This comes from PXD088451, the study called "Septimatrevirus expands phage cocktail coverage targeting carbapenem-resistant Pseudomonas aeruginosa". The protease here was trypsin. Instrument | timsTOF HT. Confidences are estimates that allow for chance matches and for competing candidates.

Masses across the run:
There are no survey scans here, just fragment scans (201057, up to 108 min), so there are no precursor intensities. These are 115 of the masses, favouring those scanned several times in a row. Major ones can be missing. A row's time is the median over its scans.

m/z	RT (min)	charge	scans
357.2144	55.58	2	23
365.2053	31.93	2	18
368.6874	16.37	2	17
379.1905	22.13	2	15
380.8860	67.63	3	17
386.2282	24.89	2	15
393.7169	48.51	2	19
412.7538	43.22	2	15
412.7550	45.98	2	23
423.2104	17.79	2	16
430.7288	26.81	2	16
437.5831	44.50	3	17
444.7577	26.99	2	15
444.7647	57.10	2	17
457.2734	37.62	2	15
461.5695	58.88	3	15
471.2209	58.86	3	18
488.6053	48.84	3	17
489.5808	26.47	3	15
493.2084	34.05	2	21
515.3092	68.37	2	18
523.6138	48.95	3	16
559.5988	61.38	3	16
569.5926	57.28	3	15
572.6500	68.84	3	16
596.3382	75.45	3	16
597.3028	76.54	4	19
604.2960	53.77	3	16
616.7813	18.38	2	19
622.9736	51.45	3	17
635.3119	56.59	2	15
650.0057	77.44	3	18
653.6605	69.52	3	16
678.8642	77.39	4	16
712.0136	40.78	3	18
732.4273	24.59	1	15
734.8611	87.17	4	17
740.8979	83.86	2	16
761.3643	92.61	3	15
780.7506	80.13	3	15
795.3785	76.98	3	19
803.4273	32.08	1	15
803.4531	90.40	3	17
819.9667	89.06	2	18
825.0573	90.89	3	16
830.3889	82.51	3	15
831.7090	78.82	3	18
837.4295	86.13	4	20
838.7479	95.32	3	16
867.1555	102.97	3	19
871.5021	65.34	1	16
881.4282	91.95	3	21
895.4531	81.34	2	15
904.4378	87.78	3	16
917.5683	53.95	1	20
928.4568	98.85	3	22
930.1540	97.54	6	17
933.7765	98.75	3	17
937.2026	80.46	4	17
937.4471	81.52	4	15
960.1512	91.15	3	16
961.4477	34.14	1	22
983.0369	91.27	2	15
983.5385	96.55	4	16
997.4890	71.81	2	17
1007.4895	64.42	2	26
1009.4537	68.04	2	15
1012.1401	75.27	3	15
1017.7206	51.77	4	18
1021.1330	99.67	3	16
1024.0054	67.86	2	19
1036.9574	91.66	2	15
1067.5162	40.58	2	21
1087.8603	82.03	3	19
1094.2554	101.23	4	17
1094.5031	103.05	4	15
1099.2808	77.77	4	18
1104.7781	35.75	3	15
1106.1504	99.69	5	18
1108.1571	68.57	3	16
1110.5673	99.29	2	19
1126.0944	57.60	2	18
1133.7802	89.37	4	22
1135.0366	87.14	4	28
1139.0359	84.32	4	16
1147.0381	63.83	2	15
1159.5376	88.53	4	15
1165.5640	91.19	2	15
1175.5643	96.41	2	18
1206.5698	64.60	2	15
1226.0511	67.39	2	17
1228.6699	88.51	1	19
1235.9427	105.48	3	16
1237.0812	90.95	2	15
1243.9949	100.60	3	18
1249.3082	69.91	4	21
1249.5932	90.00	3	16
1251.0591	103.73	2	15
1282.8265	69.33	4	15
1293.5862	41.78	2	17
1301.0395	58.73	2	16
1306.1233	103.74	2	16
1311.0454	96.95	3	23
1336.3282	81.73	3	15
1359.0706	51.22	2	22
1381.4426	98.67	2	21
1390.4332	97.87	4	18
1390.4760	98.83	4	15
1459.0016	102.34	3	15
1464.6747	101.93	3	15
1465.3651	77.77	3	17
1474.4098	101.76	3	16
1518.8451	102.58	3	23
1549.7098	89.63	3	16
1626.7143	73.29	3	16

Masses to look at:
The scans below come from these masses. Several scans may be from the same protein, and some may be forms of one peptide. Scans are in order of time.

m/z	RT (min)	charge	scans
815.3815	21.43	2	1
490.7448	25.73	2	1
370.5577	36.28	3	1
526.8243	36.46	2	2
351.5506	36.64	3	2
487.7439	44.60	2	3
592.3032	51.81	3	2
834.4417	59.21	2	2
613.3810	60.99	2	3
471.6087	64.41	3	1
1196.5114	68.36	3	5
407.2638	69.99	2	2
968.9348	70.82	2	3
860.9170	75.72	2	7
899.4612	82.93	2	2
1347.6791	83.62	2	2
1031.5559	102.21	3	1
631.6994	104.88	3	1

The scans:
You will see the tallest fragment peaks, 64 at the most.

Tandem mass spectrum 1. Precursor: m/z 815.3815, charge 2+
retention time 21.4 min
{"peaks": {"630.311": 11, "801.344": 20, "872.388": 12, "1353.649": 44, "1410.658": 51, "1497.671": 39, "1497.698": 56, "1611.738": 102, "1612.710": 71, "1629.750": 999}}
Potential peptides:
1) AKDDISQAHSTAQGSN	0.90
Peak identities: b6 at 630.31, y8 at 801.34, y9 at 872.39, b13 at 1353.65, b14 at 1410.66, b15 at 1497.70, p at 1629.75

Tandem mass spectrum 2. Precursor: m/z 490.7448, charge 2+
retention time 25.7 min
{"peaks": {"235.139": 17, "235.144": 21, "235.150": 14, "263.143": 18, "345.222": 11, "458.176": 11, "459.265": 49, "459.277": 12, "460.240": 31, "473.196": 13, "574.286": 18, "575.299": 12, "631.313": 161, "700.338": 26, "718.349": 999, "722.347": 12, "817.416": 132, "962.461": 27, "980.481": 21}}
Potential peptides:
1) YVSGDNVAR	0.99
Peak identities: a2 at 235.14, b2 at 263.14, y3 at 345.22, y4 at 459.27, y5 at 574.29, y6 at 631.31, y7-18 at 700.34, y7 at 718.35, y8 at 817.42, p at 980.48

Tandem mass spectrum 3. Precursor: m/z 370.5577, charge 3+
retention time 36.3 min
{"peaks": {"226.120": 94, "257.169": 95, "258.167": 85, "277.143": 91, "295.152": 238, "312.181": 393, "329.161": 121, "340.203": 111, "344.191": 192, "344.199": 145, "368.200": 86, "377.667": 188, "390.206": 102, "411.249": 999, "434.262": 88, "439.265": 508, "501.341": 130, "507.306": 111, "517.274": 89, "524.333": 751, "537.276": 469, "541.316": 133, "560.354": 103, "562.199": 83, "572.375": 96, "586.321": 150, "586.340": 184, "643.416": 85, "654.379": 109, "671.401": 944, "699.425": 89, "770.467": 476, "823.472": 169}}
Potential peptides:
1) [Carbamidomethyl]-GKPVFIVHR	0.40
2) GK[Carbamidomethyl]PVFIVHR	0.30
Same sequence; the site is what is uncertain.
Peak identities (best match): b2-17 at 226.12, y2-17 at 295.15, y2 at 312.18, b3 at 340.20, int PVF at 344.20, y3 at 411.25, y7^2+ at 434.26, b4 at 439.27, y4-17 at 507.31, y4 at 524.33, b5 at 586.34, y5-17 at 654.38, y5 at 671.40, b6 at 699.43, y6 at 770.47

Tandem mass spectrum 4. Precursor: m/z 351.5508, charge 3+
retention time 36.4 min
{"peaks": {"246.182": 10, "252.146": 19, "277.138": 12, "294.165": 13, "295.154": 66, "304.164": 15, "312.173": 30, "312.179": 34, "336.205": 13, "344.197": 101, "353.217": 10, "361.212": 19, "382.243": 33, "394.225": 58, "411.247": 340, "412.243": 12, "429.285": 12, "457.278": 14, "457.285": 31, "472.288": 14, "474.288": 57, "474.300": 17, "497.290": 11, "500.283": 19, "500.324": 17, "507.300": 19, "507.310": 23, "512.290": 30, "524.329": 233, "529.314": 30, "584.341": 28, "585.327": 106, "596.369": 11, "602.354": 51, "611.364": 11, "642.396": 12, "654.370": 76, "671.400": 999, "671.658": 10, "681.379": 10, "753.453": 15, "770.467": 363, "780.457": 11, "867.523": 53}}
Potential peptides:
1) GKPVFIVHR	0.99
Peak identities: y2-17 at 295.15, y2 at 312.18, y5^2+ at 336.21, int PVF at 344.20, b4 at 382.24, y3-17 at 394.23, y3 at 411.25, int PVFI at 457.29, int FIVH at 497.29, y4-17 at 507.30, b5-17 at 512.29, y4 at 524.33, b5 at 529.31, b6 at 642.40, y5-17 at 654.37, y5 at 671.40, y6-17 at 753.45, y6 at 770.47, y7 at 867.52

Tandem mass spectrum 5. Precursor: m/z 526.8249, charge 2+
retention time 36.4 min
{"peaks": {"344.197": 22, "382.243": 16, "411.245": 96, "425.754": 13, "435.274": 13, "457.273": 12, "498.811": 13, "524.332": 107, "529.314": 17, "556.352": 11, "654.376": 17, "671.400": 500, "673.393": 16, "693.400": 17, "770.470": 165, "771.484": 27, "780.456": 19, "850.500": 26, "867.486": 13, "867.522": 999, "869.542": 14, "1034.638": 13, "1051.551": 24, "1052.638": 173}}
The same neutral mass as scan 4, at another charge and at about the same time. Recurring here: scan 4's b4, b5, y3, y4, y5, y6 and y7.
Potential peptides:
1) GKPVFIVHR	0.99
Peak identities: int PVF at 344.20, b4 at 382.24, y3 at 411.25, y7-17^2+ at 425.75, y4 at 524.33, b5 at 529.31, int PVFIV at 556.35, y5-17 at 654.38, y5 at 671.40, y6 at 770.47, y7-17 at 850.50, y7 at 867.52, p at 1052.64

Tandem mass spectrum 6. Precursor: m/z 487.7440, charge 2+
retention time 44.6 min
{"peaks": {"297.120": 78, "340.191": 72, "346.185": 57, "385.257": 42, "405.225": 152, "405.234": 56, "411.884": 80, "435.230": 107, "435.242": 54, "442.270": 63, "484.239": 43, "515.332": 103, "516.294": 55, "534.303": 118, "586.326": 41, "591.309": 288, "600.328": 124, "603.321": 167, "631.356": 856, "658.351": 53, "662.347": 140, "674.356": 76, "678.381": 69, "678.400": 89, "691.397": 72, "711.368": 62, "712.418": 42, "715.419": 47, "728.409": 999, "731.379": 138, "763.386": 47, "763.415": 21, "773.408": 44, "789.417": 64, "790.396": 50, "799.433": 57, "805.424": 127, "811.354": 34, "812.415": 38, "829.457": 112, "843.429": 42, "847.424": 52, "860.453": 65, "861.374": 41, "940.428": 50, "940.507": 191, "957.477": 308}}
Potential peptides:
1) MDPPVYPR	0.90
Peak identities: y3 at 435.23, y4-18 at 516.29, y4 at 534.30, y5 at 631.36, y6 at 728.41, y7 at 843.43

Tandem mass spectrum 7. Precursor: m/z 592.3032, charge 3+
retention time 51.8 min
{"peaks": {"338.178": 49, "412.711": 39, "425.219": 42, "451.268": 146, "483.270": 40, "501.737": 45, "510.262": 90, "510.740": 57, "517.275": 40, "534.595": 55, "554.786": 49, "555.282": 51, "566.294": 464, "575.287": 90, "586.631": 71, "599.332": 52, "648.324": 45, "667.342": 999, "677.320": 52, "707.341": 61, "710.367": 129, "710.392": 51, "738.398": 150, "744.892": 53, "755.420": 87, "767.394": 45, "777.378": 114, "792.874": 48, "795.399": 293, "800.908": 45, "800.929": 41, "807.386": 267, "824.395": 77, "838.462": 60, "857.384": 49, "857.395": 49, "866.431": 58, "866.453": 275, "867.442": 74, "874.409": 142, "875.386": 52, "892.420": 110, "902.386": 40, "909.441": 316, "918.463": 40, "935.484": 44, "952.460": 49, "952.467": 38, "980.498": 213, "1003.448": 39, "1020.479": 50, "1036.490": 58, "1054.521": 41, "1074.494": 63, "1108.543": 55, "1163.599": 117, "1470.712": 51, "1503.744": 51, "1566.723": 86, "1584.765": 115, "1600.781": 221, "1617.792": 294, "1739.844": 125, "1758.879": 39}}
Potential peptides:
1) GVPHLYAQNQTDLYR	0.99
Peak identities: y2 at 338.18, b8-17^2+ at 425.22, y3 at 451.27, y8-17^2+ at 510.74, b10^2+ at 554.79, b10^2+ iso1 at 555.28, y4 at 566.29, p-17^3+ at 586.63, y5 at 667.34, int PHLYAQ at 710.37, b7 at 738.40, y6 at 795.40, y13-18^2+ at 800.91, a8 at 838.46, b8 at 866.45, y7-17 at 892.42, y7 at 909.44, b9 at 980.50, y8-17 at 1020.48, b10 at 1108.54, y12-18 at 1503.74, b14 at 1600.78

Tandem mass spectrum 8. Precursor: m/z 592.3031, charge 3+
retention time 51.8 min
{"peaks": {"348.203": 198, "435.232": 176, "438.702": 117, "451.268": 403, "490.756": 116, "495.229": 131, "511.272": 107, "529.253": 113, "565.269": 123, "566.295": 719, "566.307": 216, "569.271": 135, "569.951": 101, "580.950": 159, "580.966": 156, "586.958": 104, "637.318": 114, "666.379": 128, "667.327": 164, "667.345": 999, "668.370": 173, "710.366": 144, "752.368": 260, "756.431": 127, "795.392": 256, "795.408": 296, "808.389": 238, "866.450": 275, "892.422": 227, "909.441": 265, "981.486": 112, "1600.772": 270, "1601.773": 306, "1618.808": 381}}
The same precursor as scan 7 and at about the same time. Shared peaks include that scan's b8, b14, y3, y4, y6 and y7.
Potential peptides:
1) GVPHLYAQNQTDLYR	0.99
Peak identities: int PHL at 348.20, y3 at 451.27, b9^2+ at 490.76, y4 at 566.30, b6 at 667.35, b13-18^2+ at 710.37, y12-18^2+ at 752.37, y6 at 795.39, b8 at 866.45, y7-17 at 892.42, y7 at 909.44, b14 at 1600.77, y13-17 at 1601.77, y13 at 1618.81

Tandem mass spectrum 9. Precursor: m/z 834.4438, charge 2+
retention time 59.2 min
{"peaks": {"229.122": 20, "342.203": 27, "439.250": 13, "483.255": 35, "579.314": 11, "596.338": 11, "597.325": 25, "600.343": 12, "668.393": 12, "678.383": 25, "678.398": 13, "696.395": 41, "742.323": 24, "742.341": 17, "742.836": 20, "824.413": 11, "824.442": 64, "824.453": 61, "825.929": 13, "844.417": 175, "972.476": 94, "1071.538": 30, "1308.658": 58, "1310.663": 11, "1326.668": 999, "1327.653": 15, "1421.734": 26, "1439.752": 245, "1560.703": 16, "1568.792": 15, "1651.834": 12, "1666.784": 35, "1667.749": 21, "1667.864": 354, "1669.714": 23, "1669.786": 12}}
Potential peptides:
1) VELPGTVQPSQLDER	0.90
Peak identities: b2 at 229.12, b3 at 342.20, int PGTVQ at 483.26, b6-18 at 579.31, b6 at 597.33, b7-18 at 678.38, b7 at 696.40, b8 at 824.45, p-17^2+ at 825.93, y7 at 844.42, y8 at 972.48, y9 at 1071.54, y12-18 at 1308.66, y12 at 1326.67, y13-18 at 1421.73, y13 at 1439.75, y14 at 1568.79, p at 1667.86

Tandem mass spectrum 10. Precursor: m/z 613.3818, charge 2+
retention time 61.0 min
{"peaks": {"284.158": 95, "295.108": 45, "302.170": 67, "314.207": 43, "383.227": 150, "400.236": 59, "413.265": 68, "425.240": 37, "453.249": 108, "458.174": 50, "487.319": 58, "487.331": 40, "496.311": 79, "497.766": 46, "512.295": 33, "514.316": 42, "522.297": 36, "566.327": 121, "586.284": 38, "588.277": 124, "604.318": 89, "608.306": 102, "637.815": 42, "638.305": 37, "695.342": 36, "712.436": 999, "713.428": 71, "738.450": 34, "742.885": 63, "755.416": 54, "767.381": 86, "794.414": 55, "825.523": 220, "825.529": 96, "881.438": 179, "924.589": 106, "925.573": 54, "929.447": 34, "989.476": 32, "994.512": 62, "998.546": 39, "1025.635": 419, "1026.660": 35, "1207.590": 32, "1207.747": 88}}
Potential peptides:
1) TVTVIPQQVIK	0.99
Peak identities: b3-18 at 284.16, b3 at 302.17, int TVI at 314.21, b4-18 at 383.23, y7^2+ at 413.27, int PQQV at 453.25, y4 at 487.32, b5-18 at 496.31, b5 at 514.32, int PQQVI at 566.33, y6 at 712.44, y7 at 825.52, y8 at 924.59, y9 at 1025.64

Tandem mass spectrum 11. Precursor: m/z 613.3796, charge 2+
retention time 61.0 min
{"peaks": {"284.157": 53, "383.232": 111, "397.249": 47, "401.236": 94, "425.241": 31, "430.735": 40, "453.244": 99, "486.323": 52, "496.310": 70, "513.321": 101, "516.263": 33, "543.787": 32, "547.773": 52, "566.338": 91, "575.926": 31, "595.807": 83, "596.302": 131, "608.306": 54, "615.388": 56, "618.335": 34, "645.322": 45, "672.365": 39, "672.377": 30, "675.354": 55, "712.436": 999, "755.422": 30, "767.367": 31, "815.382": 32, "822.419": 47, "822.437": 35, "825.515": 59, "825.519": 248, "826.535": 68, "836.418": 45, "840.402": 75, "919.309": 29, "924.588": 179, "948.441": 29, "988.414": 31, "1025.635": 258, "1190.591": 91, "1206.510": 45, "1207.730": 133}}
Same precursor as scan 10 and at about the same time. Recurring here: scan 10's y6, y7, y8 and y9.
Potential peptides:
1) TVTVIPQQVIK	0.99
Peak identities: b3-18 at 284.16, b4-18 at 383.23, b4 at 401.24, int PQQV at 453.24, b5-18 at 496.31, y9^2+ at 513.32, y5 at 615.39, y6 at 712.44, y7 at 825.52, y8 at 924.59, y9 at 1025.64

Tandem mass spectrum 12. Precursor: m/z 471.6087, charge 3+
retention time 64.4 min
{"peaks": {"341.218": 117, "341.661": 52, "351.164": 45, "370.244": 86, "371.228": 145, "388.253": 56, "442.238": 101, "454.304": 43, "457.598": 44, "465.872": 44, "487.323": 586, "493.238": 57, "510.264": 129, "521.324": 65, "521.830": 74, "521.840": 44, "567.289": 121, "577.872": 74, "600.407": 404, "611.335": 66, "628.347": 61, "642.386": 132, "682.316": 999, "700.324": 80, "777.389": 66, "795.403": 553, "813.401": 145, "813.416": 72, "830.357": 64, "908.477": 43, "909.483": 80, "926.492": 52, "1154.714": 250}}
Potential peptides:
1) EELRGDLLVQLK	0.99
Peak identities: int LVQ at 341.22, b6-18^2+ at 341.66, y3-18 at 370.24, y3-17 at 371.23, y3 at 388.25, int LRGD at 442.24, int LLVQ at 454.30, y4 at 487.32, b4-18 at 510.26, y9^2+ at 521.32, y9^2+ iso1 at 521.83, b5-18 at 567.29, y5 at 600.41, y11^2+ at 642.39, b6-18 at 682.32, b6 at 700.32, b7-18 at 795.40, b7 at 813.42, b8-18 at 908.48, b8 at 926.49, y10 at 1154.71

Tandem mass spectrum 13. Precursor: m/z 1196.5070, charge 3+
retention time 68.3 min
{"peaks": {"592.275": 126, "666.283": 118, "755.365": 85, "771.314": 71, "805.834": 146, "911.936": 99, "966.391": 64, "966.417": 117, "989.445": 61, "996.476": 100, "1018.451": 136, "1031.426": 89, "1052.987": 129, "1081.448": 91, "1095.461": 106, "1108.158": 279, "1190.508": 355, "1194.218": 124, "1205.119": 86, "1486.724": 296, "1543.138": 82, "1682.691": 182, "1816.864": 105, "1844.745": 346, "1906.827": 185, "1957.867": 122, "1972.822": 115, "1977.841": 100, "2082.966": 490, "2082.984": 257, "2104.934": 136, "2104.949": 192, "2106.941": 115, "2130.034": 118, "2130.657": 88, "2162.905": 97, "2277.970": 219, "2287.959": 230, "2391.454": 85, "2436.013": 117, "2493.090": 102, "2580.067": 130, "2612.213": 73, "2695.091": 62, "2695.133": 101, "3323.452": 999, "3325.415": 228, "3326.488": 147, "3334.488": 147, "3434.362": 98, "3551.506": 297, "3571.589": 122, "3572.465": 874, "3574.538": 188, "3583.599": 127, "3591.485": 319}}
Potential peptides:
1) TGAWSYNLDGSFQTSQYADNANTESESADGSTGR	0.90
Peak identities: y6 at 592.28, b6 at 666.28, y16^2+ at 805.83, y10 at 966.42, y11 at 1095.46, p-18^3+ at 1190.51, y29^2+ at 1543.14, y18 at 1844.75, b17 at 1906.83, y19 at 1972.82, b18 at 1977.84, b21 at 2277.97, y23 at 2436.01, b23 at 2493.09, y25 at 2580.07, y26 at 2695.09

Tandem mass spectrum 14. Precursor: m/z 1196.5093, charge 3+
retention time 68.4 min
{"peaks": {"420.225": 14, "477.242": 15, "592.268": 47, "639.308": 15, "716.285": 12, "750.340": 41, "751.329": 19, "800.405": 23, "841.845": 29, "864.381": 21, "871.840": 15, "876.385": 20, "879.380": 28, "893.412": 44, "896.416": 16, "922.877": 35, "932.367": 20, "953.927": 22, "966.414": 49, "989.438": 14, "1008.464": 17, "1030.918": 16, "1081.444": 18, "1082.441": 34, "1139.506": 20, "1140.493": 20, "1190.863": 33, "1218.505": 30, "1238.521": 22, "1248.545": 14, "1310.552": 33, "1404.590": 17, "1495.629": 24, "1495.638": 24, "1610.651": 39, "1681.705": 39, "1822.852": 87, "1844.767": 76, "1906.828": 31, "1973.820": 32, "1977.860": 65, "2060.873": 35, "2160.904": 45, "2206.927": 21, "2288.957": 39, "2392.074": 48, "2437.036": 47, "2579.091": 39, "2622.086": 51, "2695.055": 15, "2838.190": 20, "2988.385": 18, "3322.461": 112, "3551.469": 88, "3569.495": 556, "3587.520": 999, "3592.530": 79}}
Same precursor as scan 13 and at about the same time. Recurring here: that scan's b17, b18, y6, y10, y18 and y26.
Potential peptides:
1) TGAWSYNLDGSFQTSQYADNANTESESADGSTGR	0.99
Peak identities: y4 at 420.23, y5 at 477.24, y6 at 592.27, y8 at 750.34, b8-17 at 876.39, y9 at 879.38, b8 at 893.41, y18^2+ at 922.88, y10 at 966.41, y23^2+ at 1218.51, y13 at 1310.55, y27^2+ at 1404.59, y15 at 1495.63, y16 at 1610.65, y17 at 1681.71, y18 at 1844.77, b17 at 1906.83, b18 at 1977.86, y21 at 2160.90, b20 at 2206.93, y22 at 2288.96, b24 at 2622.09, y26 at 2695.06, b26 at 2838.19, p at 3587.52

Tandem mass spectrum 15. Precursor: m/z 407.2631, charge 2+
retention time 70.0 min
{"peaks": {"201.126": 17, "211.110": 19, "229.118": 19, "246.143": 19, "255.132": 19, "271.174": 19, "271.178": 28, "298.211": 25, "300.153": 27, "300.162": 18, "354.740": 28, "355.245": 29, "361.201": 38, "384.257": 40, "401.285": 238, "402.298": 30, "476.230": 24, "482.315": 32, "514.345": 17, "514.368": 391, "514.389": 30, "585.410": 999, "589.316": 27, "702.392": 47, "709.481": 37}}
Potential peptides:
1) DLAILIR	0.90
Peak identities: a2 at 201.13, b2-18 at 211.11, b2 at 229.12, y2-17 at 271.18, int LAI at 298.21, b3 at 300.15, y3-17 at 384.26, y3 at 401.29, y4 at 514.37, y5 at 585.41

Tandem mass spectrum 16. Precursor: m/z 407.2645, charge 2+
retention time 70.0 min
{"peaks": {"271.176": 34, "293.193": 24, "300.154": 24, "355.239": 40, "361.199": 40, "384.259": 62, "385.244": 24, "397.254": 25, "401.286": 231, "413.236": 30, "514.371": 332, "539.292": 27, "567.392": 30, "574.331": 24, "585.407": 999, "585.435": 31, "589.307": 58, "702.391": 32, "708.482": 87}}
The same precursor as scan 15 and at about the same time. Recurring here: scan 15's b3, y3, y4 and y5.
Potential peptides:
1) DLAILIR	0.90
Peak identities: y2-17 at 271.18, b3 at 300.15, y3-17 at 384.26, a4 at 385.24, y3 at 401.29, b4 at 413.24, y4 at 514.37, y5 at 585.41

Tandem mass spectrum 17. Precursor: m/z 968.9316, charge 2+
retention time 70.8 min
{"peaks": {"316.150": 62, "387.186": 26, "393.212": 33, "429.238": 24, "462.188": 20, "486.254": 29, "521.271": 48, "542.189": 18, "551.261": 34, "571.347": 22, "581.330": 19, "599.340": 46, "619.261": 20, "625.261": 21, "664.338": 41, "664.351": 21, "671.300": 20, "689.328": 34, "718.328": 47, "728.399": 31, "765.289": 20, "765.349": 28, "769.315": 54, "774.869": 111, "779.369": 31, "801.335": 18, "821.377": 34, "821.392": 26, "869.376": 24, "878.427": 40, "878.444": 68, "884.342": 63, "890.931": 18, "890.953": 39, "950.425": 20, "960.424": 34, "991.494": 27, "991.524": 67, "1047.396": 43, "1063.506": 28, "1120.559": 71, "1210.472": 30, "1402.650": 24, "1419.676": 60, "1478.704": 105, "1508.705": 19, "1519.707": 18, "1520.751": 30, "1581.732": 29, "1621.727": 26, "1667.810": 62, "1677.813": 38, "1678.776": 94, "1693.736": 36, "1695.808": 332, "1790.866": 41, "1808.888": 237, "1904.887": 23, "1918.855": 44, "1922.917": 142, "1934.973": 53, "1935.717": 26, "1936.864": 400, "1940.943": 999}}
Potential peptides:
1) SLDLGLQYYDSGYDGDR	0.90
Peak identities: b3 at 316.15, b4 at 429.24, y4 at 462.19, b5 at 486.25, a6 at 571.35, b6-18 at 581.33, b6 at 599.34, y5 at 625.26, y7 at 769.32, y8 at 884.34, p-17^2+ at 960.42, y9 at 1047.40, y10 at 1210.47, y14 at 1621.73, p at 1936.86

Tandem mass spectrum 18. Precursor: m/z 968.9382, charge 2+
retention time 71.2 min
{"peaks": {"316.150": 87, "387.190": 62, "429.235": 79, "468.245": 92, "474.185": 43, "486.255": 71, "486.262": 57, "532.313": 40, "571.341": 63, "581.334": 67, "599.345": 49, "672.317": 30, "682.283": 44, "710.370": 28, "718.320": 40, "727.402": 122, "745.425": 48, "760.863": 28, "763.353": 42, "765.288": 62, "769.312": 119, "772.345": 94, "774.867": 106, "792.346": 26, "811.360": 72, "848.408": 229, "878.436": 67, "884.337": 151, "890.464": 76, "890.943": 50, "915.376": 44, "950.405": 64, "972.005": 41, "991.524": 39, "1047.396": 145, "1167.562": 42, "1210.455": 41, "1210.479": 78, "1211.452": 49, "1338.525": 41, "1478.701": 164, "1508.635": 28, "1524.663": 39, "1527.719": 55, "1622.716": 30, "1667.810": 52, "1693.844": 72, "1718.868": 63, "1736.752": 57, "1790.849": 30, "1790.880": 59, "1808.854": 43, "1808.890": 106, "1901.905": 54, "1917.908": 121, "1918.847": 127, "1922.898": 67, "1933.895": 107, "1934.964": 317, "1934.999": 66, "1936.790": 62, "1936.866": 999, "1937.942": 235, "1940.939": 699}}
The same precursor as scan 17 and at about the same time. Recurring here: scan 17's b3, b4, b5, b6, y7, y8, y9 and y10.
Potential peptides:
1) SLDLGLQYYDSGYDGDR	0.99
Peak identities: b3 at 316.15, b4 at 429.24, b5-18 at 468.25, b5 at 486.26, b6-18 at 581.33, b6 at 599.35, y6 at 682.28, b7-17 at 710.37, b7 at 727.40, y7 at 769.31, y14^2+ at 811.36, y8 at 884.34, b8 at 890.46, y9 at 1047.40, y10 at 1210.46, y10 iso1 at 1211.45, y11 at 1338.53, y13 at 1508.64, y15 at 1736.75, p at 1936.87

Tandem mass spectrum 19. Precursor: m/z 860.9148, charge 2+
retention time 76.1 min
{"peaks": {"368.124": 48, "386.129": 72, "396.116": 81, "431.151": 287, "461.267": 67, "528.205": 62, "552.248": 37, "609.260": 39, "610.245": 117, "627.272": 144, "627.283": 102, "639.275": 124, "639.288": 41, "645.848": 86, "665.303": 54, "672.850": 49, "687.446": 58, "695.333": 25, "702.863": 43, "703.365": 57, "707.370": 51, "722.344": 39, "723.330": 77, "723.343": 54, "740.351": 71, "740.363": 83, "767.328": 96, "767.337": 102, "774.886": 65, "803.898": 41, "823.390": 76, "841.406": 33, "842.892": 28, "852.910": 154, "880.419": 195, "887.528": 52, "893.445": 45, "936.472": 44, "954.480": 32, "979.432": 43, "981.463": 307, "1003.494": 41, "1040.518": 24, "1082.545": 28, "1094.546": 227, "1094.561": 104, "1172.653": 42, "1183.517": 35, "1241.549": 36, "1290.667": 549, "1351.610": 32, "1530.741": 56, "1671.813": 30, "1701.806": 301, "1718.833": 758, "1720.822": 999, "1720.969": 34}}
Potential peptides:
1) DGSGNPVLTLQSDFDR	0.99
Peak identities: b5 at 431.15, b6 at 528.21, y4 at 552.25, b7-18 at 609.26, b7-17 at 610.25, b7 at 627.27, y5 at 639.28, y11^2+ at 645.85, y12^2+ at 702.86, y12^2+ iso1 at 703.37, b8-18 at 722.34, b8-17 at 723.33, b8 at 740.36, y6 at 767.33, y14^2+ at 774.89, b9-18 at 823.39, b9 at 841.41, y7 at 880.42, b10-18 at 936.47, b10 at 954.48, y8 at 981.46, b11 at 1082.55, y9 at 1094.55, y11 at 1290.67, y14-18 at 1530.74, p at 1720.82

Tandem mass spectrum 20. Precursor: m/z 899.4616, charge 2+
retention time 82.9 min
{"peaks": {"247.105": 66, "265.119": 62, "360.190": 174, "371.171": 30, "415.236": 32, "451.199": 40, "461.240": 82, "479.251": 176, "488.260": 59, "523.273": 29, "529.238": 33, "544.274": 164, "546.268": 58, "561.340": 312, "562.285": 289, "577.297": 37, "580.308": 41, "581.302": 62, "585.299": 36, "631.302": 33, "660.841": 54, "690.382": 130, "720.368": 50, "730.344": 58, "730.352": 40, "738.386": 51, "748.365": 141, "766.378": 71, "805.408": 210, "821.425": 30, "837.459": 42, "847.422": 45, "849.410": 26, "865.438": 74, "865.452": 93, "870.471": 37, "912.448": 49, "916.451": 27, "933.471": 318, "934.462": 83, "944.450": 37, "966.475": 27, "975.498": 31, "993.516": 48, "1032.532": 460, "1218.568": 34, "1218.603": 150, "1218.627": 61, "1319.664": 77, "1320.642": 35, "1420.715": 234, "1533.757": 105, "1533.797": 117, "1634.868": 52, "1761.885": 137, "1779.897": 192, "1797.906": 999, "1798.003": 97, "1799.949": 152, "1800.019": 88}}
Potential peptides:
1) YTLTTWVQDEPFAVK	0.99
Peak identities: b2-18 at 247.11, b2 at 265.12, b3-18 at 360.19, int PFAV at 415.24, b4-18 at 461.24, b4 at 479.25, int WVQD at 529.24, y5 at 561.34, b5-18 at 562.29, b5 at 580.31, y6 at 690.38, a6 at 738.39, b6-18 at 748.37, b6 at 766.38, y7 at 805.41, a7 at 837.46, b7 at 865.45, y8-17 at 916.45, y8 at 933.47, b8-18 at 975.50, b8 at 993.52, y9 at 1032.53, y10 at 1218.63, y11 at 1319.66, y12 at 1420.72, y13 at 1533.80, y14 at 1634.87, p at 1797.91

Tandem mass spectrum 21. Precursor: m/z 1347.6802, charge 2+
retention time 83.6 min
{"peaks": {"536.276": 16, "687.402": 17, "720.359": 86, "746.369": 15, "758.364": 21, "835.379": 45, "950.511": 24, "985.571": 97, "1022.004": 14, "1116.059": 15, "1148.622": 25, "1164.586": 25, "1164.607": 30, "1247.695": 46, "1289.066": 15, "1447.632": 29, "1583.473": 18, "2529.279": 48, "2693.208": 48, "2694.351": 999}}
Potential peptides:
1) KGSITSIQAVYVPADDLTDPSPATTF	0.90
Peak identities: y5 at 536.28, b7 at 687.40, y7 at 720.36, y8 at 835.38, b10 at 985.57, b11 at 1148.62, b12 at 1247.70, y14 at 1447.63, b25 at 2529.28, p at 2694.35

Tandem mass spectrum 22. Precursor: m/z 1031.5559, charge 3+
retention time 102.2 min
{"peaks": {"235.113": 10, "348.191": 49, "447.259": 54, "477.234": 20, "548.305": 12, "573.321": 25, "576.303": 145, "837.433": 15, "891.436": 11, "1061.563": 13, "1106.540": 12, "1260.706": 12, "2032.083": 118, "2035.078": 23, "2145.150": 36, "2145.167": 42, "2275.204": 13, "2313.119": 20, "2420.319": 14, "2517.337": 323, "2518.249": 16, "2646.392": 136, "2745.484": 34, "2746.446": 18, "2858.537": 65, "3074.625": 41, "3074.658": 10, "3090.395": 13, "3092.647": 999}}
Potential peptides:
1) SFLVEPFQIPSGSMKPTLEVGDFILVNK	0.90
Peak identities: b3 at 348.19, b4 at 447.26, a5 at 548.31, b5 at 576.30, b9 at 1061.56, y19 at 2032.08, y20 at 2145.17, y22 at 2420.32, y23 at 2517.34, y24 at 2646.39, y25 at 2745.48, y26 at 2858.54, p at 3092.65

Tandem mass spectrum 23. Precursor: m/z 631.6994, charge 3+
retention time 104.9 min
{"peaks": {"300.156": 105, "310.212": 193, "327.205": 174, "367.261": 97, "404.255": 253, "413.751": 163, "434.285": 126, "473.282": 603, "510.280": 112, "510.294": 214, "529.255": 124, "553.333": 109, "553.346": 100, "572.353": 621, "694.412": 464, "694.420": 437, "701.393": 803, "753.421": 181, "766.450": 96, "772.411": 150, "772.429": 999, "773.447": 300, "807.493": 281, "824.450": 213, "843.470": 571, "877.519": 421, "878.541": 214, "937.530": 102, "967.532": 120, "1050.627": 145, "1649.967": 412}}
Potential peptides:
1) SGVPLVEALAIAAEVIANR	0.98
Peak identities: int VEA at 300.16, int VPL at 310.21, int AIAA at 327.21, y4 at 473.28, int PLVEA at 510.29, b6 at 553.33, y5 at 572.35, y6 at 701.39, b8 at 753.42, y7 at 772.43, y8 at 843.47, b10 at 937.53, b11 at 1050.63, y16 at 1649.97

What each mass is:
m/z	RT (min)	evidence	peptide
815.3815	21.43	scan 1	AKDDISQAHSTAQGSN
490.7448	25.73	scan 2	YVSGDNVAR
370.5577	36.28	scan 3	[Carbamidomethyl]-GKPVFIVHR (only a guess)
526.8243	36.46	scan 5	GKPVFIVHR
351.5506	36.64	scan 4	GKPVFIVHR
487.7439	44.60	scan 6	MDPPVYPR
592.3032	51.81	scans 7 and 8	GVPHLYAQNQTDLYR
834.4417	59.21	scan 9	VELPGTVQPSQLDER
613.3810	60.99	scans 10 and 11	TVTVIPQQVIK
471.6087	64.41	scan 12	EELRGDLLVQLK
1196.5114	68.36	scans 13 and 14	TGAWSYNLDGSFQTSQYADNANTESESADGSTGR
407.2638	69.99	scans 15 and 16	DLAILIR
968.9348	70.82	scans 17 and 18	SLDLGLQYYDSGYDGDR
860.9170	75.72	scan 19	DGSGNPVLTLQSDFDR
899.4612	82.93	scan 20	YTLTTWVQDEPFAVK
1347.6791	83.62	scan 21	KGSITSIQAVYVPADDLTDPSPATTF
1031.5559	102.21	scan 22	SFLVEPFQIPSGSMKPTLEVGDFILVNK
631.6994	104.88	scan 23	SGVPLVEALAIAAEVIANR